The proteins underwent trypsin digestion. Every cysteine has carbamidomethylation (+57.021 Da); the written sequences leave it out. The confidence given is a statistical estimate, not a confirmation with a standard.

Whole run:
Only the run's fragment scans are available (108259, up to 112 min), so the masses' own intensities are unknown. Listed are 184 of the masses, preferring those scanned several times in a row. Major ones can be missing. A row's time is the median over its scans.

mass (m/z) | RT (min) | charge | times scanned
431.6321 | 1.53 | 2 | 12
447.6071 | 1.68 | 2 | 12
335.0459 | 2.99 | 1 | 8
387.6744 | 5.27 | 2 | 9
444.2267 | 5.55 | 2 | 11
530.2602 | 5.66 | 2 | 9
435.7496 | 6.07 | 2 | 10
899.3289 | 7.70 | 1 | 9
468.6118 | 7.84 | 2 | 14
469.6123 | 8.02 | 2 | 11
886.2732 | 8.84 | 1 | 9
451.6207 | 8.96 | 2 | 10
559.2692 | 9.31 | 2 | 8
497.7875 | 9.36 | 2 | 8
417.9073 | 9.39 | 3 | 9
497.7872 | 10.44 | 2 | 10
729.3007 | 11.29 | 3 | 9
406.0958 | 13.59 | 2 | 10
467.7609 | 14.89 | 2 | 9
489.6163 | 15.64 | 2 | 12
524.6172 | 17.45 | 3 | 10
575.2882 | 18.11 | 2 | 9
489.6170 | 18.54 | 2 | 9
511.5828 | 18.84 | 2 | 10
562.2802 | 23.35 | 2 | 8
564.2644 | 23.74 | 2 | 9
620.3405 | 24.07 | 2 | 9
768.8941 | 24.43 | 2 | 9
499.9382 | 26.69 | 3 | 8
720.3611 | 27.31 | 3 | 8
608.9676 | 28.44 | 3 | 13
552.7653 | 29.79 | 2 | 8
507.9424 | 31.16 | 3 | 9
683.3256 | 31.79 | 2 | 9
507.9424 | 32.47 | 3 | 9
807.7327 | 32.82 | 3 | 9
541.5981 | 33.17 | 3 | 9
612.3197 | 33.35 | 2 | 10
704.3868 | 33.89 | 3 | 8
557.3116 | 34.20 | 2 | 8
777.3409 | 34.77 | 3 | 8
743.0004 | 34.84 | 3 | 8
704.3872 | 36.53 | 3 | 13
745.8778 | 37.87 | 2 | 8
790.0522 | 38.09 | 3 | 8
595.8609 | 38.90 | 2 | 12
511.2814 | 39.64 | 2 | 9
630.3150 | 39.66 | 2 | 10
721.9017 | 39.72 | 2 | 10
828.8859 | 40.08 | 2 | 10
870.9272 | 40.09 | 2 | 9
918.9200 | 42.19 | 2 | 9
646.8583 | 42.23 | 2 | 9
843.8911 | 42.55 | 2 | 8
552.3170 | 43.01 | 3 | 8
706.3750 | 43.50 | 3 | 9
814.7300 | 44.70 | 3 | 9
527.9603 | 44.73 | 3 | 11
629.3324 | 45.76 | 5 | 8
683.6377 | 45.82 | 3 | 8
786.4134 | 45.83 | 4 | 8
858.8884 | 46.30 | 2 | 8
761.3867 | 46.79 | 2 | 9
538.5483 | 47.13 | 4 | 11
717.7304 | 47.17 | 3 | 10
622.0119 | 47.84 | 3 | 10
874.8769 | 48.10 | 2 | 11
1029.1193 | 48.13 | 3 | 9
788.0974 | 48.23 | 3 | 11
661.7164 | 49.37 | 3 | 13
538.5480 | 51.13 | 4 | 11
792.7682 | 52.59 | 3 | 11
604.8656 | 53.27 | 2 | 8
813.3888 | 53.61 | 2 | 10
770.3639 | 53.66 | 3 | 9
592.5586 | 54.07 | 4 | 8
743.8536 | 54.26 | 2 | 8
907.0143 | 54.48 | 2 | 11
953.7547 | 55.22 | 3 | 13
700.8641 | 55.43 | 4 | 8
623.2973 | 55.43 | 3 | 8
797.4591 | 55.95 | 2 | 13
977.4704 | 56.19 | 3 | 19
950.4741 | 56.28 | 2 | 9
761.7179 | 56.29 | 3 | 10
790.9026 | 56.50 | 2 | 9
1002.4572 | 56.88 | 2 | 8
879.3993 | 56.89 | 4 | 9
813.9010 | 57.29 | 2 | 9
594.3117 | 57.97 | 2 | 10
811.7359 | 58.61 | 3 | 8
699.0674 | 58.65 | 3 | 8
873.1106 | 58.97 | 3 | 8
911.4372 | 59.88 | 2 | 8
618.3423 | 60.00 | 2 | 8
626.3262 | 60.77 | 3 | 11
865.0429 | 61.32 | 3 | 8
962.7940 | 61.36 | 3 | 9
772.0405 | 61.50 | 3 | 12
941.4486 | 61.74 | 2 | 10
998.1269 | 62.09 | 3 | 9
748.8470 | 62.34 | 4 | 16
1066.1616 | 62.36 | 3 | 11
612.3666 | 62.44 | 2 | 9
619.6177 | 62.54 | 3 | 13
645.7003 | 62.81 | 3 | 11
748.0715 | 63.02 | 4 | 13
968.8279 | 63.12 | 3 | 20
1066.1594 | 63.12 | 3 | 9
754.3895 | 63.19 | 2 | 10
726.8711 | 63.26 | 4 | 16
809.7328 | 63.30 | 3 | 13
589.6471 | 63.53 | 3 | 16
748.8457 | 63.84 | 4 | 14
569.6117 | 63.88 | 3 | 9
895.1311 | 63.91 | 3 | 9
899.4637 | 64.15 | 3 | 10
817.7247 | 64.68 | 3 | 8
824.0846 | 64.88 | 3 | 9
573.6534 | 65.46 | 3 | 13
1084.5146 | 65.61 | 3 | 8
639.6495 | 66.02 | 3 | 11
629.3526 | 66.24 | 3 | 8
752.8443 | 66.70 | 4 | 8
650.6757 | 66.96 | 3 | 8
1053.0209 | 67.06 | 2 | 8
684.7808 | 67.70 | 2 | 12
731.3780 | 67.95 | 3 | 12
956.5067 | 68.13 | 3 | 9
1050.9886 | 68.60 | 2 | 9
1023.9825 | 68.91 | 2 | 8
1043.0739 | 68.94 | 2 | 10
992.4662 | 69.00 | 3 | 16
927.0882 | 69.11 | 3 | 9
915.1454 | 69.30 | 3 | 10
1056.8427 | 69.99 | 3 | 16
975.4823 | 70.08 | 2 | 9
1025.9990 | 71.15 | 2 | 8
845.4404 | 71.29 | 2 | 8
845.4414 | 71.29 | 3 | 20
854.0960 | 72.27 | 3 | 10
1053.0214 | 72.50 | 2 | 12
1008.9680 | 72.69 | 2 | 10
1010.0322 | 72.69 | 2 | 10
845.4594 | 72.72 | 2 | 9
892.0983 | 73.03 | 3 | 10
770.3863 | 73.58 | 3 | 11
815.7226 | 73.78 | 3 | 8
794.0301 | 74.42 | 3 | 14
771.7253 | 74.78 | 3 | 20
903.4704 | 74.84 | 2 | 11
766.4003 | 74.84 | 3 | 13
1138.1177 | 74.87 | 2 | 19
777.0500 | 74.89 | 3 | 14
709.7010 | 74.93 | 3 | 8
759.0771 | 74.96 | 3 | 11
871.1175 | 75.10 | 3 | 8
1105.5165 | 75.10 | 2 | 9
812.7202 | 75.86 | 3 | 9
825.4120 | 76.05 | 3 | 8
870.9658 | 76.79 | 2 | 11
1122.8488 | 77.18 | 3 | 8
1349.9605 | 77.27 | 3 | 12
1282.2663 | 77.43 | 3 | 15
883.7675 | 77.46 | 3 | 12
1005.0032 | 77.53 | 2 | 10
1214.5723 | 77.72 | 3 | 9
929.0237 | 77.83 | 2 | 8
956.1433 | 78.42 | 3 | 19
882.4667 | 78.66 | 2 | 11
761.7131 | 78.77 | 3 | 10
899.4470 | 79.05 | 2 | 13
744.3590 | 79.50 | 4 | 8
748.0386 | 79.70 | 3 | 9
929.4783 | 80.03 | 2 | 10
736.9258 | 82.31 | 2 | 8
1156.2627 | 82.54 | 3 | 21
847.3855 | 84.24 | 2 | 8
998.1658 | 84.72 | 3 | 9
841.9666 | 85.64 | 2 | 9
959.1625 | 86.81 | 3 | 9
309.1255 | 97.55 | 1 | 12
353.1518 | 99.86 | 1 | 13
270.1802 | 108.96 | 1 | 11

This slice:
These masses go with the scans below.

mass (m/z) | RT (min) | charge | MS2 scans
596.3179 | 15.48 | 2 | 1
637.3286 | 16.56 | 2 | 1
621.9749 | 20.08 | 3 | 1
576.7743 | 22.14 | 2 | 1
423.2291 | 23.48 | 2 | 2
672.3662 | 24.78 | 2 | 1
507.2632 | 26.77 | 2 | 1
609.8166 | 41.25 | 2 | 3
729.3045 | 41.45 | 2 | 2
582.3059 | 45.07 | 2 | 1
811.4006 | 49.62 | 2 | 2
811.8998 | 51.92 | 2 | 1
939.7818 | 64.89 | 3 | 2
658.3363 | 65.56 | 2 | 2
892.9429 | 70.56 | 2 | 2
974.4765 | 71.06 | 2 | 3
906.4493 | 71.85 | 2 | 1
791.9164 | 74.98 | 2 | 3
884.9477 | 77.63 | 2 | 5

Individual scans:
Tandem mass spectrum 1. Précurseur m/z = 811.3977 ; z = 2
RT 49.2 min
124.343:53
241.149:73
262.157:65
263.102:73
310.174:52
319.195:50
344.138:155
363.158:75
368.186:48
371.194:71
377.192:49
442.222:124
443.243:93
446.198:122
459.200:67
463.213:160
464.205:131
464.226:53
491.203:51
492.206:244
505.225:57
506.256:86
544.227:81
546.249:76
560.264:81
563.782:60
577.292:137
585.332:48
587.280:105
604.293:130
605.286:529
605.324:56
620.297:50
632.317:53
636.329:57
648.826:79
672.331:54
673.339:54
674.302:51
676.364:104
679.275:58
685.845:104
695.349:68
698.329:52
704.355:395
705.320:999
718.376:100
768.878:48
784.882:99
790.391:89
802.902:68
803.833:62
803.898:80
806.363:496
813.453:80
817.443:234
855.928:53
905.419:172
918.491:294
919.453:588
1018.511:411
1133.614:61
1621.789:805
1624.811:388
Possible identities:
1. VEDFILDNATVEEK (prob. 0.65)
2. another sequence or form (prob. 0.35)
Assigned peaks: 604.293 is b5, 605.324 is y5, 676.364 is y6, 790.391 is y7, 802.902 is p-NH3++, 905.419 is y8, 1018.511 is y9, 1621.789 is p

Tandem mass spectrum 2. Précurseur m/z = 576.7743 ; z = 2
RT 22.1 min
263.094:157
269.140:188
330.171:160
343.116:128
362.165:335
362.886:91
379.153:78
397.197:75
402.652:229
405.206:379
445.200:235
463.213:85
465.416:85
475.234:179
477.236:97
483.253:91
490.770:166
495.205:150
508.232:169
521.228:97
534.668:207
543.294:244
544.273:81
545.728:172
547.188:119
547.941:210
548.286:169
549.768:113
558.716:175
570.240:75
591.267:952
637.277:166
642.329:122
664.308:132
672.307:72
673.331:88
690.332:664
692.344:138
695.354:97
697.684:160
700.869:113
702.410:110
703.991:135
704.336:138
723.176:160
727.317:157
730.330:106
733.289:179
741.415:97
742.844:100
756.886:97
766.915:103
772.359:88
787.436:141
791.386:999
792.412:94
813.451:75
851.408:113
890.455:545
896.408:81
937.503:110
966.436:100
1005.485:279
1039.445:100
Possible identities:
1. FDVTVADGGSGK (prob. 0.99)
Assigned peaks: 330.171 is y4-H2O, 362.165 is b3, 405.206 is y5, 445.200 is b4-H2O, 463.213 is b4, 544.273 is b5-H2O, 591.267 is y7, 690.332 is y8, 730.330 is b7-H2O, 791.386 is y9, 890.455 is y10, 1005.485 is y11

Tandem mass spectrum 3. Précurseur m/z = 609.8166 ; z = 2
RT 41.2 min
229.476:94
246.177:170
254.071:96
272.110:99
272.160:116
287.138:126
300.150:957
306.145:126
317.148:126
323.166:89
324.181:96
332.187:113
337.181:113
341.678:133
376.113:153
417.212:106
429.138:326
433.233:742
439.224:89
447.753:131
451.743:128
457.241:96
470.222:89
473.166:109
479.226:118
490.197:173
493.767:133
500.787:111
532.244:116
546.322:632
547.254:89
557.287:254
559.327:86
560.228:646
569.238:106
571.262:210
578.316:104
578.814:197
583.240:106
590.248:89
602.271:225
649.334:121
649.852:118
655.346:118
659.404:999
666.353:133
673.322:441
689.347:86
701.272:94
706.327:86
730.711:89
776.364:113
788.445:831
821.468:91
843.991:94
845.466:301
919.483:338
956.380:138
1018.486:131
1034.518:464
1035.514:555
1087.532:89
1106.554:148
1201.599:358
Possible identities:
1. IADMELITGQK (prob. 0.99)
Assigned peaks: 272.160 is a3, 300.150 is b3, 332.187 is y3, 376.113 is DME internal, 433.233 is y4, 451.743 is y8-NH3++, 546.322 is y5, 560.228 is b5, 659.404 is y6, 673.322 is b6, 788.445 is y7, 919.483 is y8, 1034.518 is y9, 1035.514 is y9 iso1, 1087.532 is y10-H2O

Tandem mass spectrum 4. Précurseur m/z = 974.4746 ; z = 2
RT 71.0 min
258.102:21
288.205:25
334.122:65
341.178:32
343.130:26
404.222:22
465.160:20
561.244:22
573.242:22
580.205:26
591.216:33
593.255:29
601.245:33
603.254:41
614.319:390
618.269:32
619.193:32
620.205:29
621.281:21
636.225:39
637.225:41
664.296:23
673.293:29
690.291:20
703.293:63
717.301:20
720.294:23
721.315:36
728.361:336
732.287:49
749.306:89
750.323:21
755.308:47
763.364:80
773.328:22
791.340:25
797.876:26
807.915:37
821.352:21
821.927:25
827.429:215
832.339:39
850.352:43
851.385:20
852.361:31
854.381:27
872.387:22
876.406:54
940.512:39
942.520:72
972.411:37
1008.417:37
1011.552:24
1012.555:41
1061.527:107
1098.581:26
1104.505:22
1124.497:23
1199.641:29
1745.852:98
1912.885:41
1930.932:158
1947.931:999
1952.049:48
Possible identities:
1. MAMMNGLTSAIVNPNDLR (prob. 0.99)
Assigned peaks: 288.205 is y2, 334.122 is b3, 465.160 is b4, 614.319 is y5, 619.193 is b6-NH3, 636.225 is b6, 721.315 is a7, 728.361 is y6, 732.287 is b7-NH3, 749.306 is b7, 807.915 is y15++, 827.429 is y7, 832.339 is b8-H2O, 850.352 is b8, 940.512 is y8, 1008.417 is b10, 1011.552 is y9, 1098.581 is y10, 1199.641 is y11, 1745.852 is y16, 1947.931 is p

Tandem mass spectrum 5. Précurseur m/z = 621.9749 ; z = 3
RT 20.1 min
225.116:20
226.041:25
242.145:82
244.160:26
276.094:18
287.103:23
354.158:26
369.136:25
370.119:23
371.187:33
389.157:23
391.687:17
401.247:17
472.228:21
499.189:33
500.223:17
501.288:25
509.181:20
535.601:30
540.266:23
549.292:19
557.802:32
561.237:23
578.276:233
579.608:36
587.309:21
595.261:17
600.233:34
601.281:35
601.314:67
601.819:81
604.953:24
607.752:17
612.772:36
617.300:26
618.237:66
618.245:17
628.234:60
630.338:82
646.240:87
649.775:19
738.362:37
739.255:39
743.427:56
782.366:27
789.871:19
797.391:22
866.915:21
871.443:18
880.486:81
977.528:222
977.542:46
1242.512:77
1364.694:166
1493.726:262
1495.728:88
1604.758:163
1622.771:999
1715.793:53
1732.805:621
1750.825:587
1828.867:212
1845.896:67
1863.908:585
Possible identities:
1. LQEEYSHPHLETVGPK (prob. 0.99)
Assigned peaks: 242.145 is b2, 244.160 is y2, 354.158 is b3-NH3, 371.187 is b3, 500.223 is b4, 509.181 is EEYS internal, 549.292 is y10-NH3++, 557.802 is y10++, 601.314 is y11++, 601.819 is y11++ iso1, 630.338 is y6, 738.362 is y13-H2O++, 743.427 is y7, 782.366 is b13++, 866.915 is y15-H2O++, 880.486 is y8, 977.542 is y9, 1364.694 is y12, 1493.726 is y13, 1604.758 is y14-H2O, 1622.771 is y14, 1732.805 is y15-H2O, 1750.825 is y15, 1863.908 is p

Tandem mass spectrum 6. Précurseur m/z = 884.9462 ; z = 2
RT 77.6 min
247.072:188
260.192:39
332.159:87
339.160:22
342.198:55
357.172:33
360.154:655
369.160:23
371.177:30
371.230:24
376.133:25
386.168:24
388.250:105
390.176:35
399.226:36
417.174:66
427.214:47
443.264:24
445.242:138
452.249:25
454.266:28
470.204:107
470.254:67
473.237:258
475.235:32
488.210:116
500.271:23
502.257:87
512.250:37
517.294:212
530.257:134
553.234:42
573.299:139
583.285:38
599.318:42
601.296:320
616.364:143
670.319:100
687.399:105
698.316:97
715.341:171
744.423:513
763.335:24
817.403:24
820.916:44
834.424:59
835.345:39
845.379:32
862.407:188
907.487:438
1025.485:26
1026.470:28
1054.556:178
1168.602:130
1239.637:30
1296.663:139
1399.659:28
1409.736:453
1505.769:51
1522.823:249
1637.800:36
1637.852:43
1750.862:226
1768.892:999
Possible identities:
1. MDILGANFYGAVEQIK (prob. 0.99)
Assigned peaks: 247.072 is b2, 260.192 is y2, 332.159 is a3, 342.198 is DIL internal, 360.154 is b3, 371.230 is y3-NH3, 388.250 is y3, 390.176 is GANF internal, 445.242 is y8-H2O++, 473.237 is b4, 500.271 is y4-NH3, 512.250 is b5-H2O, 517.294 is y4, 530.257 is b5, 583.285 is b6-H2O, 601.296 is b6, 616.364 is y5, 687.399 is y6, 698.316 is b7-NH3, 715.341 is b7, 744.423 is y7, 845.379 is b8-NH3, 862.407 is b8, 907.487 is y8, 1025.485 is b9, 1054.556 is y9, 1168.602 is y10, 1239.637 is y11, 1296.663 is y12, 1409.736 is y13, 1522.823 is y14, 1637.852 is y15, 1768.892 is p

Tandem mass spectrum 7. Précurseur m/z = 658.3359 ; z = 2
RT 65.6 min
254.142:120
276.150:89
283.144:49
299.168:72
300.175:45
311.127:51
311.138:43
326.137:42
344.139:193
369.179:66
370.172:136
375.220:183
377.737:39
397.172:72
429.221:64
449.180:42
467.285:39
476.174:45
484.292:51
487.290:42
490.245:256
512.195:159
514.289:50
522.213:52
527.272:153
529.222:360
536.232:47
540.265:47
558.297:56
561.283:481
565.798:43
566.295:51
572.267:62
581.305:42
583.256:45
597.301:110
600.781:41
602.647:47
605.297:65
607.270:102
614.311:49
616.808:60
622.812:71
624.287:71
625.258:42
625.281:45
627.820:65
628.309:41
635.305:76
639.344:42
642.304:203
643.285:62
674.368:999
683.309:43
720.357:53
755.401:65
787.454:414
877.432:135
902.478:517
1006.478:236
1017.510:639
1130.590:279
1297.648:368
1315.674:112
Possible identities:
1. ANLDDILADVEK (prob. 0.99)
Assigned peaks: 276.150 is y2, 299.168 is b3, 375.220 is y3, 397.172 is b4-NH3, 490.245 is y4, 512.195 is b5-NH3, 529.222 is b5, 561.283 is y5, 565.798 is y10++, 566.295 is y10++ iso1, 614.311 is y11-NH3++, 622.812 is y11++, 624.287 is b6-H2O, 625.281 is b6-NH3, 642.304 is b6, 674.368 is y6, 755.401 is b7, 787.454 is y7, 902.478 is y8, 1017.510 is y9, 1130.590 is y10, 1315.674 is p

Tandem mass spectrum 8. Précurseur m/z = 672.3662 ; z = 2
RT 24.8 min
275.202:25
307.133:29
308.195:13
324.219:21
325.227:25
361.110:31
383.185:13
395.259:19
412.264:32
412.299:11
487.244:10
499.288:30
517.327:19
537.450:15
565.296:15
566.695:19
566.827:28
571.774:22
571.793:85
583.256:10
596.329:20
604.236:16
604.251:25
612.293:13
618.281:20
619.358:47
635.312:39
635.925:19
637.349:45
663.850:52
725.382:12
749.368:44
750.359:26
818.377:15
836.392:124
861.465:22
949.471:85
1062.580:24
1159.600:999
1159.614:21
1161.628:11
Possible identities:
1. ALPLLSNAECKK (prob. 0.99)
Assigned peaks: 395.259 is b4, 571.793 is y10-NH3++, 618.281 is y5-NH3, 635.312 is y5, 663.850 is p-NH3++, 749.368 is y6, 818.377 is y7-H2O, 836.392 is y7, 949.471 is y8, 1062.580 is y9, 1159.614 is y10

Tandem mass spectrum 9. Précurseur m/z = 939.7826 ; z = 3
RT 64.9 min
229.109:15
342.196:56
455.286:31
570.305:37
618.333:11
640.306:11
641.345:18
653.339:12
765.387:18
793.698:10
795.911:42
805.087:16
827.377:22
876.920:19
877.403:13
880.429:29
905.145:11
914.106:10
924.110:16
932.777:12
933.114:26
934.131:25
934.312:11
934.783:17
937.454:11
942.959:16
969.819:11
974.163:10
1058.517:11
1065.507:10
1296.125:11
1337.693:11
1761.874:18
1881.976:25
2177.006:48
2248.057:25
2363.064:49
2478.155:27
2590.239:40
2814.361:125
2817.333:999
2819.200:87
Possible identities:
1. VEILDAGDDQGDPEKAVNAYNDLIDK (prob. 0.90)
Assigned peaks: 342.196 is b3, 455.286 is b4, 570.305 is b5, 641.345 is b6, 827.377 is b16++, 876.920 is b17++, 880.429 is y7, 1065.507 is y9, 1761.874 is y16, 2177.006 is y20, 2248.057 is y21, 2363.064 is y22, 2817.333 is p

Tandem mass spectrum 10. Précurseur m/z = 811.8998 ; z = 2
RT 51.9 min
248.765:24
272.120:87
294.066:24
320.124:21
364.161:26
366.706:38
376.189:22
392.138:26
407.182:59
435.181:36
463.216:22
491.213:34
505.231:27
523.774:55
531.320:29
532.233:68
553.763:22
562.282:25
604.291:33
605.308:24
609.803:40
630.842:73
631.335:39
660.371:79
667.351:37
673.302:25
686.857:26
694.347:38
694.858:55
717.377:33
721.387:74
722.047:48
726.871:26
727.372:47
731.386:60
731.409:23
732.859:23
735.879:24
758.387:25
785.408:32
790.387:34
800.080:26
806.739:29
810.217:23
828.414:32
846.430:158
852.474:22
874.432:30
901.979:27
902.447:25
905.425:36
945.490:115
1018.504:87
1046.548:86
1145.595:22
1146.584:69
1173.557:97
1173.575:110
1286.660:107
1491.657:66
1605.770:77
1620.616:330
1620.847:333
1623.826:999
Possible identities:
1. VEDFILDNATVEEK as its M+1 isotope (prob. 0.80)
2. another sequence or form (prob. 0.20)
Assigned peaks: 463.216 is a4, 491.213 is b4, 604.291 is b5, 605.308 is y5, 717.377 is b6, 790.387 is y7, 905.425 is y8, 1018.504 is y9

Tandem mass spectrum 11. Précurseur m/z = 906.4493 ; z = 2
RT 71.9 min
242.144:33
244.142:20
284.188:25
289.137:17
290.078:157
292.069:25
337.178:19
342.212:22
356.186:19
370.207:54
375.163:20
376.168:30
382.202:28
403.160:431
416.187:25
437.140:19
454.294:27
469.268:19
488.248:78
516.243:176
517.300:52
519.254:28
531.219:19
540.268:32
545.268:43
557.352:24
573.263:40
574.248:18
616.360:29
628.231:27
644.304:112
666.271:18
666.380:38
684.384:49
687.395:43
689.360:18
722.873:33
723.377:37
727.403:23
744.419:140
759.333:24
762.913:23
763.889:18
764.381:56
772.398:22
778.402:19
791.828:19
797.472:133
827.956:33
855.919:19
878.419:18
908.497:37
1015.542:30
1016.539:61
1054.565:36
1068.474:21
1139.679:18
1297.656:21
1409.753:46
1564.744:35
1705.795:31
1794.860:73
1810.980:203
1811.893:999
Relative to scan 6, the neutral mass is about 43.01 Da heavier. Recurring here: scan 6's y4, y5, y6, y7, y9 and y13. Shifted by that mass: scan 6's b2 to 290.078, b3 to 403.160, b4 to 516.243, b5 to 573.263, b6 to 644.304.
Possible identities:
1. (carb)-MDILGANFYGAVEQIK (prob. 0.90)
Assigned peaks: 290.078 is b2, 375.163 is a3, 403.160 is b3, 488.248 is a4, 516.243 is b4, 517.300 is y4, 519.254 is y9-NH3++, 545.268 is a5, 573.263 is b5, 616.360 is y5, 644.304 is b6, 687.395 is y6, 727.403 is y7-NH3, 744.419 is y7, 1054.565 is y9, 1068.474 is b9, 1409.753 is y13, 1811.893 is p

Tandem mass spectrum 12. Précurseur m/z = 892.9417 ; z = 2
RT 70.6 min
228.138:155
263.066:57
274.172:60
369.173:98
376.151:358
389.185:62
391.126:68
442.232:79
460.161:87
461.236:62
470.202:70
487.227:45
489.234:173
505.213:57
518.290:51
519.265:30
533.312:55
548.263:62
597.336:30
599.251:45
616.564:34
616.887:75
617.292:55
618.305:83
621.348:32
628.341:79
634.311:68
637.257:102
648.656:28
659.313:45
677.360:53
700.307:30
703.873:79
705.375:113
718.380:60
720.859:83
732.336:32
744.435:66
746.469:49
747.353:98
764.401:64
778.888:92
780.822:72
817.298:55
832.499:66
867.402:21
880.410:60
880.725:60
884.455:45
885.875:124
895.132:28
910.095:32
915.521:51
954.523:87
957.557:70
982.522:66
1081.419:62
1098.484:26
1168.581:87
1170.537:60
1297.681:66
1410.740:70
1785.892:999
Relative to scan 6, the neutral mass is about 15.99 Da heavier. Shared peaks include that scan's y7 and y10. Shifted by that mass: that scan's b2 to 263.066, b3 to 376.151, b4 to 489.234, b6 to 617.292.
Possible identities:
1. M(ox)DILGANFYGAVEQIK (prob. 0.90)
Assigned peaks: 263.066 is b2, 376.151 is b3, 461.236 is a4, 489.234 is b4, 519.265 is y9-NH3++, 617.292 is b6, 705.375 is y13++, 744.435 is y7, 1098.484 is b10, 1168.581 is y10

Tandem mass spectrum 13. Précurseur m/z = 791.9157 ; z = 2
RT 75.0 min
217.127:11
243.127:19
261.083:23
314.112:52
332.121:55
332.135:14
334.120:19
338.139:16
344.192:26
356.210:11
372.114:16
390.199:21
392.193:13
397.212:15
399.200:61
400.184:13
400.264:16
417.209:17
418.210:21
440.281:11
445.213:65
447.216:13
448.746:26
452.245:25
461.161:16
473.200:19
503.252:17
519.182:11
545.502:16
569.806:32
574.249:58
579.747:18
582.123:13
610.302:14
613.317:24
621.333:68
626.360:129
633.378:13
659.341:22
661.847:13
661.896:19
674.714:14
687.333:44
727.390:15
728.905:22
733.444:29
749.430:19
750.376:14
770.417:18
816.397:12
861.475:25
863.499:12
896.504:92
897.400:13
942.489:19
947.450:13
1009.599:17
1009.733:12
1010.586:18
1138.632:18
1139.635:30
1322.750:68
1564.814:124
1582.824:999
Possible identities:
1. EMAIELFKPFVMK (prob. 0.99)
Assigned peaks: 314.112 is b3-H2O, 390.199 is ELF internal, 445.213 is b4, 574.249 is b5, 621.333 is y5, 626.360 is y10++, 659.341 is a6, 687.333 is b6, 727.390 is y12++, 749.430 is y6, 816.397 is b7-H2O, 896.504 is y7, 1009.599 is y8, 1138.632 is y9, 1322.750 is y11, 1582.824 is p

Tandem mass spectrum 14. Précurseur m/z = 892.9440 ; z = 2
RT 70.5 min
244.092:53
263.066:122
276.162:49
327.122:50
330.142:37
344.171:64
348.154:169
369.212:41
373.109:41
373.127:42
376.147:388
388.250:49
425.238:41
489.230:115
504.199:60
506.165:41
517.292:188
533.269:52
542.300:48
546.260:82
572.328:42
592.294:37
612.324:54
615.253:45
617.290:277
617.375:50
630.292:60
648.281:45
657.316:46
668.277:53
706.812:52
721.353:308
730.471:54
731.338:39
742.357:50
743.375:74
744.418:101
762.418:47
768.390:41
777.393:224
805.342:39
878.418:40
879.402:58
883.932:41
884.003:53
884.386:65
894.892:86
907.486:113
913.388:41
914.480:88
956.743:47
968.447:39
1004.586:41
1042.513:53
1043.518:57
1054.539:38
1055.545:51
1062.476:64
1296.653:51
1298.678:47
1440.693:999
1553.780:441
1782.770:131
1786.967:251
Same precursor as scan 12 and at about the same time. The peaks in common include scan 12's b2, b3, b4, b6 and y7.
Possible identities:
1. M(ox)DILGANFYGAVEQIK (prob. 0.99)
Assigned peaks: 263.066 is b2, 348.154 is a3, 376.147 is b3, 388.250 is y3, 425.238 is b4-CH4SO, 489.230 is b4, 517.292 is y4, 546.260 is b5, 617.290 is b6, 731.338 is b7, 744.418 is y7, 878.418 is b8, 883.932 is p-H2O++, 907.486 is y8, 1054.539 is y9, 1296.653 is y12

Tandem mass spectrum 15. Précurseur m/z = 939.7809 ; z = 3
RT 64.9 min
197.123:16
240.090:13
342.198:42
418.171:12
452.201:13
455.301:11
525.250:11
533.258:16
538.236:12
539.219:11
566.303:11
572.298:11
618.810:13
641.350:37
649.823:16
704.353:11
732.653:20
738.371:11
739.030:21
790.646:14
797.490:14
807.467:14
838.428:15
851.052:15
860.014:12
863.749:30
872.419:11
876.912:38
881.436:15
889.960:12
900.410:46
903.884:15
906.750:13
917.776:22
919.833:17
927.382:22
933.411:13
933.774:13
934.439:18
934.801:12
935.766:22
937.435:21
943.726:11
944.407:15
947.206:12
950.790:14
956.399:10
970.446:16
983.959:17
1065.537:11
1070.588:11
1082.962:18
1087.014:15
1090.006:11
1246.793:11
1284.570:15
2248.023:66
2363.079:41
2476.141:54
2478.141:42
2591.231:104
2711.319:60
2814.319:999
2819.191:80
The same precursor as scan 9 and at about the same time. The peaks in common include that scan's b3, b6, b17++, y21 and y22.
Possible identities:
1. VEILDAGDDQGDPEKAVNAYNDLIDK (prob. 0.60)
2. another sequence or form (prob. 0.40)
Assigned peaks: 342.198 is b3, 533.258 is y9++, 641.350 is b6, 738.371 is y13-NH3++, 863.749 is y24+++, 872.419 is y16-H2O++, 876.912 is b17++, 881.436 is y16++, 933.774 is p-H2O+++, 934.439 is y8-NH3, 1065.537 is y9, 2248.023 is y21, 2363.079 is y22, 2476.141 is y23

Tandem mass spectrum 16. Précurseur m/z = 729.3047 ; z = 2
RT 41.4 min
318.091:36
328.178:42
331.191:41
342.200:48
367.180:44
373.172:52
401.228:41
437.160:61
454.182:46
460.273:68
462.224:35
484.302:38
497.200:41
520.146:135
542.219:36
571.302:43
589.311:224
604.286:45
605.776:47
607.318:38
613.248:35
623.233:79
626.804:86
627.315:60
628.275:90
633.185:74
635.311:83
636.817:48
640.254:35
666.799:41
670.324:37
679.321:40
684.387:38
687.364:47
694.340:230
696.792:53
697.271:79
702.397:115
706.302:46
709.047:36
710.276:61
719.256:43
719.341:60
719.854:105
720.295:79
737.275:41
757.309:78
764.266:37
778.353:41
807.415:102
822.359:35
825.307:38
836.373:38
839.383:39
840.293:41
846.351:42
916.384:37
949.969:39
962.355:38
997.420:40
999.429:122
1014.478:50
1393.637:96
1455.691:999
Possible identities:
1. SDSDDMLSFESPK (prob. 0.90)
Assigned peaks: 331.191 is y3, 520.146 is b5, 628.275 is y11++, 633.185 is b6-H2O, 694.340 is y6, 720.295 is p-H2O++, 764.266 is b7, 807.415 is y7

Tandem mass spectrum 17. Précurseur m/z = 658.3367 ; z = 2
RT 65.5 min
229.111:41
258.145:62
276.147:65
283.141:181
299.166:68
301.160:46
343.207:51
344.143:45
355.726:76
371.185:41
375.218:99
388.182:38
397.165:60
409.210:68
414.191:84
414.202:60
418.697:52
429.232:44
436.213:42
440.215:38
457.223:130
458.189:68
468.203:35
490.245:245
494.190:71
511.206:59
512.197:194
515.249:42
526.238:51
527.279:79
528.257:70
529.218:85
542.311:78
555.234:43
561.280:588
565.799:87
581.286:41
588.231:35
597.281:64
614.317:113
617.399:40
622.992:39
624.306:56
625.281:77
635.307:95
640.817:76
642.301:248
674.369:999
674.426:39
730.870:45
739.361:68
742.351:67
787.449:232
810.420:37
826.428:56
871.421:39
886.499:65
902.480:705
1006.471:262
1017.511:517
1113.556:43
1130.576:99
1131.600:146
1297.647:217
The same precursor as scan 7 and at about the same time. The peaks in common include scan 7's y4, y5, y6, y7, y8, y9, y10 and y10++.
Possible identities:
1. ANLDDILADVEK (prob. 0.99)
Assigned peaks: 258.145 is y2-H2O, 276.147 is y2, 299.166 is b3, 344.143 is LDD internal, 375.218 is y3, 397.165 is b4-NH3, 414.202 is b4, 457.223 is LDDI internal, 490.245 is y4, 511.206 is b5-H2O, 512.197 is b5-NH3, 529.218 is b5, 561.280 is y5, 565.799 is y10++, 614.317 is y11-NH3++, 624.306 is b6-H2O, 625.281 is b6-NH3, 642.301 is b6, 674.369 is y6, 787.449 is y7, 826.428 is b8, 902.480 is y8, 1017.511 is y9, 1113.556 is y10-NH3, 1130.576 is y10

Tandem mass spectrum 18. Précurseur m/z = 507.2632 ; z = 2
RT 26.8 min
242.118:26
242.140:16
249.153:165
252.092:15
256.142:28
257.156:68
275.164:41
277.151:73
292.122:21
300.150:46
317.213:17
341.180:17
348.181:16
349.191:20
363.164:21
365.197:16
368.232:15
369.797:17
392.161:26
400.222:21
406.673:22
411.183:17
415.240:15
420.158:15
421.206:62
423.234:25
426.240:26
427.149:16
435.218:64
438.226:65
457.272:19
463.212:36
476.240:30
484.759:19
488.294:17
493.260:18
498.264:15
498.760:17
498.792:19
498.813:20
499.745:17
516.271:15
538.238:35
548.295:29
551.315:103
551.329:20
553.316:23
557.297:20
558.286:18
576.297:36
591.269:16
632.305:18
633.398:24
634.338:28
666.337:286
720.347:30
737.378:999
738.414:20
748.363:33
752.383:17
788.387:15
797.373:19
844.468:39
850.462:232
Possible identities:
1. YLADQYLK (prob. 0.85)
2. another sequence or form (prob. 0.15)
Assigned peaks: 249.153 is a2, 277.151 is b2, 300.150 is LAD internal, 435.218 is a4, 463.212 is b4, 551.315 is y4, 591.269 is b5, 666.337 is y5, 720.347 is y6-NH3, 737.378 is y6, 850.462 is y7

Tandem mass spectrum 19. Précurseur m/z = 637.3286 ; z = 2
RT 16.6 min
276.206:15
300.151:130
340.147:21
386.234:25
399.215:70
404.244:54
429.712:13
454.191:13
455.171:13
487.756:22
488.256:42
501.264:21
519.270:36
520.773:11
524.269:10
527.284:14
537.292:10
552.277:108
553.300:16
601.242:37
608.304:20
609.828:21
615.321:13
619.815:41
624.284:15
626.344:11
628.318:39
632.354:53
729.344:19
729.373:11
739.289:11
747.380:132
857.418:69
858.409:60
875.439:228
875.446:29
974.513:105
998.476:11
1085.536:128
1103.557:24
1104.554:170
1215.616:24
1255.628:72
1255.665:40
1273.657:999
Possible identities:
1. GLEVQDLDEKK (prob. 0.99)
Assigned peaks: 300.151 is b3, 386.234 is y3-H2O, 399.215 is b4, 404.244 is y3, 429.712 is y7-NH3++, 487.756 is y8++, 501.264 is y4-H2O, 519.270 is y4, 527.284 is b5, 552.277 is y9++, 615.321 is y5-NH3, 624.284 is b6-H2O, 628.318 is p-H2O++, 632.354 is y5, 729.373 is y6-H2O, 747.380 is y6, 857.418 is y7-H2O, 858.409 is y7-NH3, 875.446 is y7, 974.513 is y8, 1085.536 is y9-H2O, 1103.557 is y9, 1273.657 is p

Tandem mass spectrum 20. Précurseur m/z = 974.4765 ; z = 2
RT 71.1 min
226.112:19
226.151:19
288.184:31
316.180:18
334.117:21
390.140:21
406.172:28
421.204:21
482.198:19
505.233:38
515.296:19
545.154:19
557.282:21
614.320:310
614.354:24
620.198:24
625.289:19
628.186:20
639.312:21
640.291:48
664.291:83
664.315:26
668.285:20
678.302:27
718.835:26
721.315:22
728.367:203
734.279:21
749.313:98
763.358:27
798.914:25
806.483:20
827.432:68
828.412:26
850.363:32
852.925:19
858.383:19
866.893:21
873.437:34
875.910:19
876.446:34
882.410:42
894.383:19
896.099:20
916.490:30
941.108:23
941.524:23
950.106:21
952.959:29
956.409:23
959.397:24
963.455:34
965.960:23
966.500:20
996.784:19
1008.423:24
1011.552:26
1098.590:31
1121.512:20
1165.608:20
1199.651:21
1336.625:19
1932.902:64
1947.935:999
Same precursor as scan 4 and at about the same time. The peaks in common include scan 4's b8, b10, y5, y6, y7, y9, y10 and y11.
Possible identities:
1. MAMMNGLTSAIVNPNDLR (prob. 0.90)
Assigned peaks: 614.320 is y5, 721.315 is a7, 728.367 is y6, 749.313 is b7, 798.914 is y15-H2O++, 827.432 is y7, 850.363 is b8, 873.437 is y16++, 965.960 is p-NH3++, 1008.423 is b10, 1011.552 is y9, 1098.590 is y10, 1121.512 is b11, 1199.651 is y11, 1947.935 is p

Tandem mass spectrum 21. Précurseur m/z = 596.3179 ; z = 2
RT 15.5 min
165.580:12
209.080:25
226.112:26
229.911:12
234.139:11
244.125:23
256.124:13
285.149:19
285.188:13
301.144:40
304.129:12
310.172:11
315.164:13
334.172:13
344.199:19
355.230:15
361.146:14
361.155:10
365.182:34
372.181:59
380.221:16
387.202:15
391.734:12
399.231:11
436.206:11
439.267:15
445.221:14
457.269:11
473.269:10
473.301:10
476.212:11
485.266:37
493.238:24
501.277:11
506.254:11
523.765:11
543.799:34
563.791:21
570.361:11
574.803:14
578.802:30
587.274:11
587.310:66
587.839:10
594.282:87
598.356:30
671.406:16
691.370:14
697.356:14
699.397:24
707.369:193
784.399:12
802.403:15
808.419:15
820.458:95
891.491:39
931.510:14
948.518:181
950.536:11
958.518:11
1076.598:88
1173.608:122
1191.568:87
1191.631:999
Possible identities:
1. DKGAILTQMSK (prob. 0.99)
Assigned peaks: 234.139 is b5-H2O++, 244.125 is b2, 301.144 is b3, 355.230 is GAIL internal, 365.182 is y3, 372.181 is b4, 476.212 is y4-NH3, 485.266 is b5, 493.238 is y4, 587.310 is p-H2O++, 594.282 is y5, 598.356 is b6, 671.406 is a7, 699.397 is b7, 707.369 is y6, 820.458 is y7, 891.491 is y8, 931.510 is y9-NH3, 948.518 is y9, 958.518 is b9, 1076.598 is y10, 1191.631 is p

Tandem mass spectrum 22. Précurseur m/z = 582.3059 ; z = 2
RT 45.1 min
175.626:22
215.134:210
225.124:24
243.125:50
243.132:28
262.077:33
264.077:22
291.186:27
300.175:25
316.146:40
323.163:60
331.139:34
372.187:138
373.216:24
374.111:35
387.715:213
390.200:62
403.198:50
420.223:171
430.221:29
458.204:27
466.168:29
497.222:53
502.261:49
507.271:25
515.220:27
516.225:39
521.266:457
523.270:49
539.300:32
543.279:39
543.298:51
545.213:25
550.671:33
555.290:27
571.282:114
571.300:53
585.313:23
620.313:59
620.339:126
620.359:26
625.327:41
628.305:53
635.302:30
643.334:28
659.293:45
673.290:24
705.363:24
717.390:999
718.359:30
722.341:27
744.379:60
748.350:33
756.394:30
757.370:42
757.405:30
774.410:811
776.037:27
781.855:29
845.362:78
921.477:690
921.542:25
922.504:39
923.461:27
Possible identities:
1. EIFGPVTCIK (prob. 0.99)
Assigned peaks: 215.134 is a2, 225.124 is b2-H2O, 243.132 is b2, 372.187 is b3-H2O, 387.715 is y7++, 390.200 is b3, 403.198 is y3-NH3, 420.223 is y3, 458.204 is PVTC internal, 521.266 is y4, 571.282 is PVTCI internal, 620.339 is y5, 625.327 is b6-H2O, 643.334 is b6, 717.390 is y6, 744.379 is b7, 756.394 is y7-H2O, 757.370 is y7-NH3, 774.410 is y7, 921.477 is y8

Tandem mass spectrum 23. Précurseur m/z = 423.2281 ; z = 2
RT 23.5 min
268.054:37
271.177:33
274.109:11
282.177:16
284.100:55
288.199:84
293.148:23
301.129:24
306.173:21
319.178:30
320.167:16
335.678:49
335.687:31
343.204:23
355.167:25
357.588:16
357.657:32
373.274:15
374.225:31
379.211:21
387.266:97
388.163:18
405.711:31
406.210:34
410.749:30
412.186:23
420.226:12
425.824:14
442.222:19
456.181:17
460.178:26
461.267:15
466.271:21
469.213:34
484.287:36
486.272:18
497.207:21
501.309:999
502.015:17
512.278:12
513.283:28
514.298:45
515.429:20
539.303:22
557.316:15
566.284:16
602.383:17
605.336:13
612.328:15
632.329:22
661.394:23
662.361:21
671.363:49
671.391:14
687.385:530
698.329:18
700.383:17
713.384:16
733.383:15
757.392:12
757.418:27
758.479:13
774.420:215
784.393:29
Possible identities:
1. ASWNVIR (prob. 0.98)
Assigned peaks: 271.177 is y2-NH3, 288.199 is y2, 335.687 is y5-NH3++, 387.266 is y3, 484.287 is y4-NH3, 501.309 is y4, 687.385 is y5, 757.392 is y6-NH3, 774.420 is y6

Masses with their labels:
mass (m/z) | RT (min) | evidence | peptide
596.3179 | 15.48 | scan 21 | DKGAILTQMSK
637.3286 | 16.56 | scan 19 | GLEVQDLDEKK
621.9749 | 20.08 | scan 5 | LQEEYSHPHLETVGPK
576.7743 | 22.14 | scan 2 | FDVTVADGGSGK
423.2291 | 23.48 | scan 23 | ASWNVIR
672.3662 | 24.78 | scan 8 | ALPLLSNAECKK
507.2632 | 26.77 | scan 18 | YLADQYLK
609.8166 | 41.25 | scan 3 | IADMELITGQK
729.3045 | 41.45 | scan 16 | SDSDDMLSFESPK
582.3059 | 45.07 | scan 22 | EIFGPVTCIK
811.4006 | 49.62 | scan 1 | VEDFILDNATVEEK (uncertain)
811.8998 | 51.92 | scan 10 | VEDFILDNATVEEK as its M+1 isotope (uncertain)
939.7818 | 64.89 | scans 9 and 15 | VEILDAGDDQGDPEKAVNAYNDLIDK
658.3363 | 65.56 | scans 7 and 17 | ANLDDILADVEK
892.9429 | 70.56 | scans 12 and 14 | M(ox)DILGANFYGAVEQIK
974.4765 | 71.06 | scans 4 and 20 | MAMMNGLTSAIVNPNDLR
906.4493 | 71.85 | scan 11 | (carb)-MDILGANFYGAVEQIK
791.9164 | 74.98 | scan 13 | EMAIELFKPFVMK
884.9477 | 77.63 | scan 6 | MDILGANFYGAVEQIK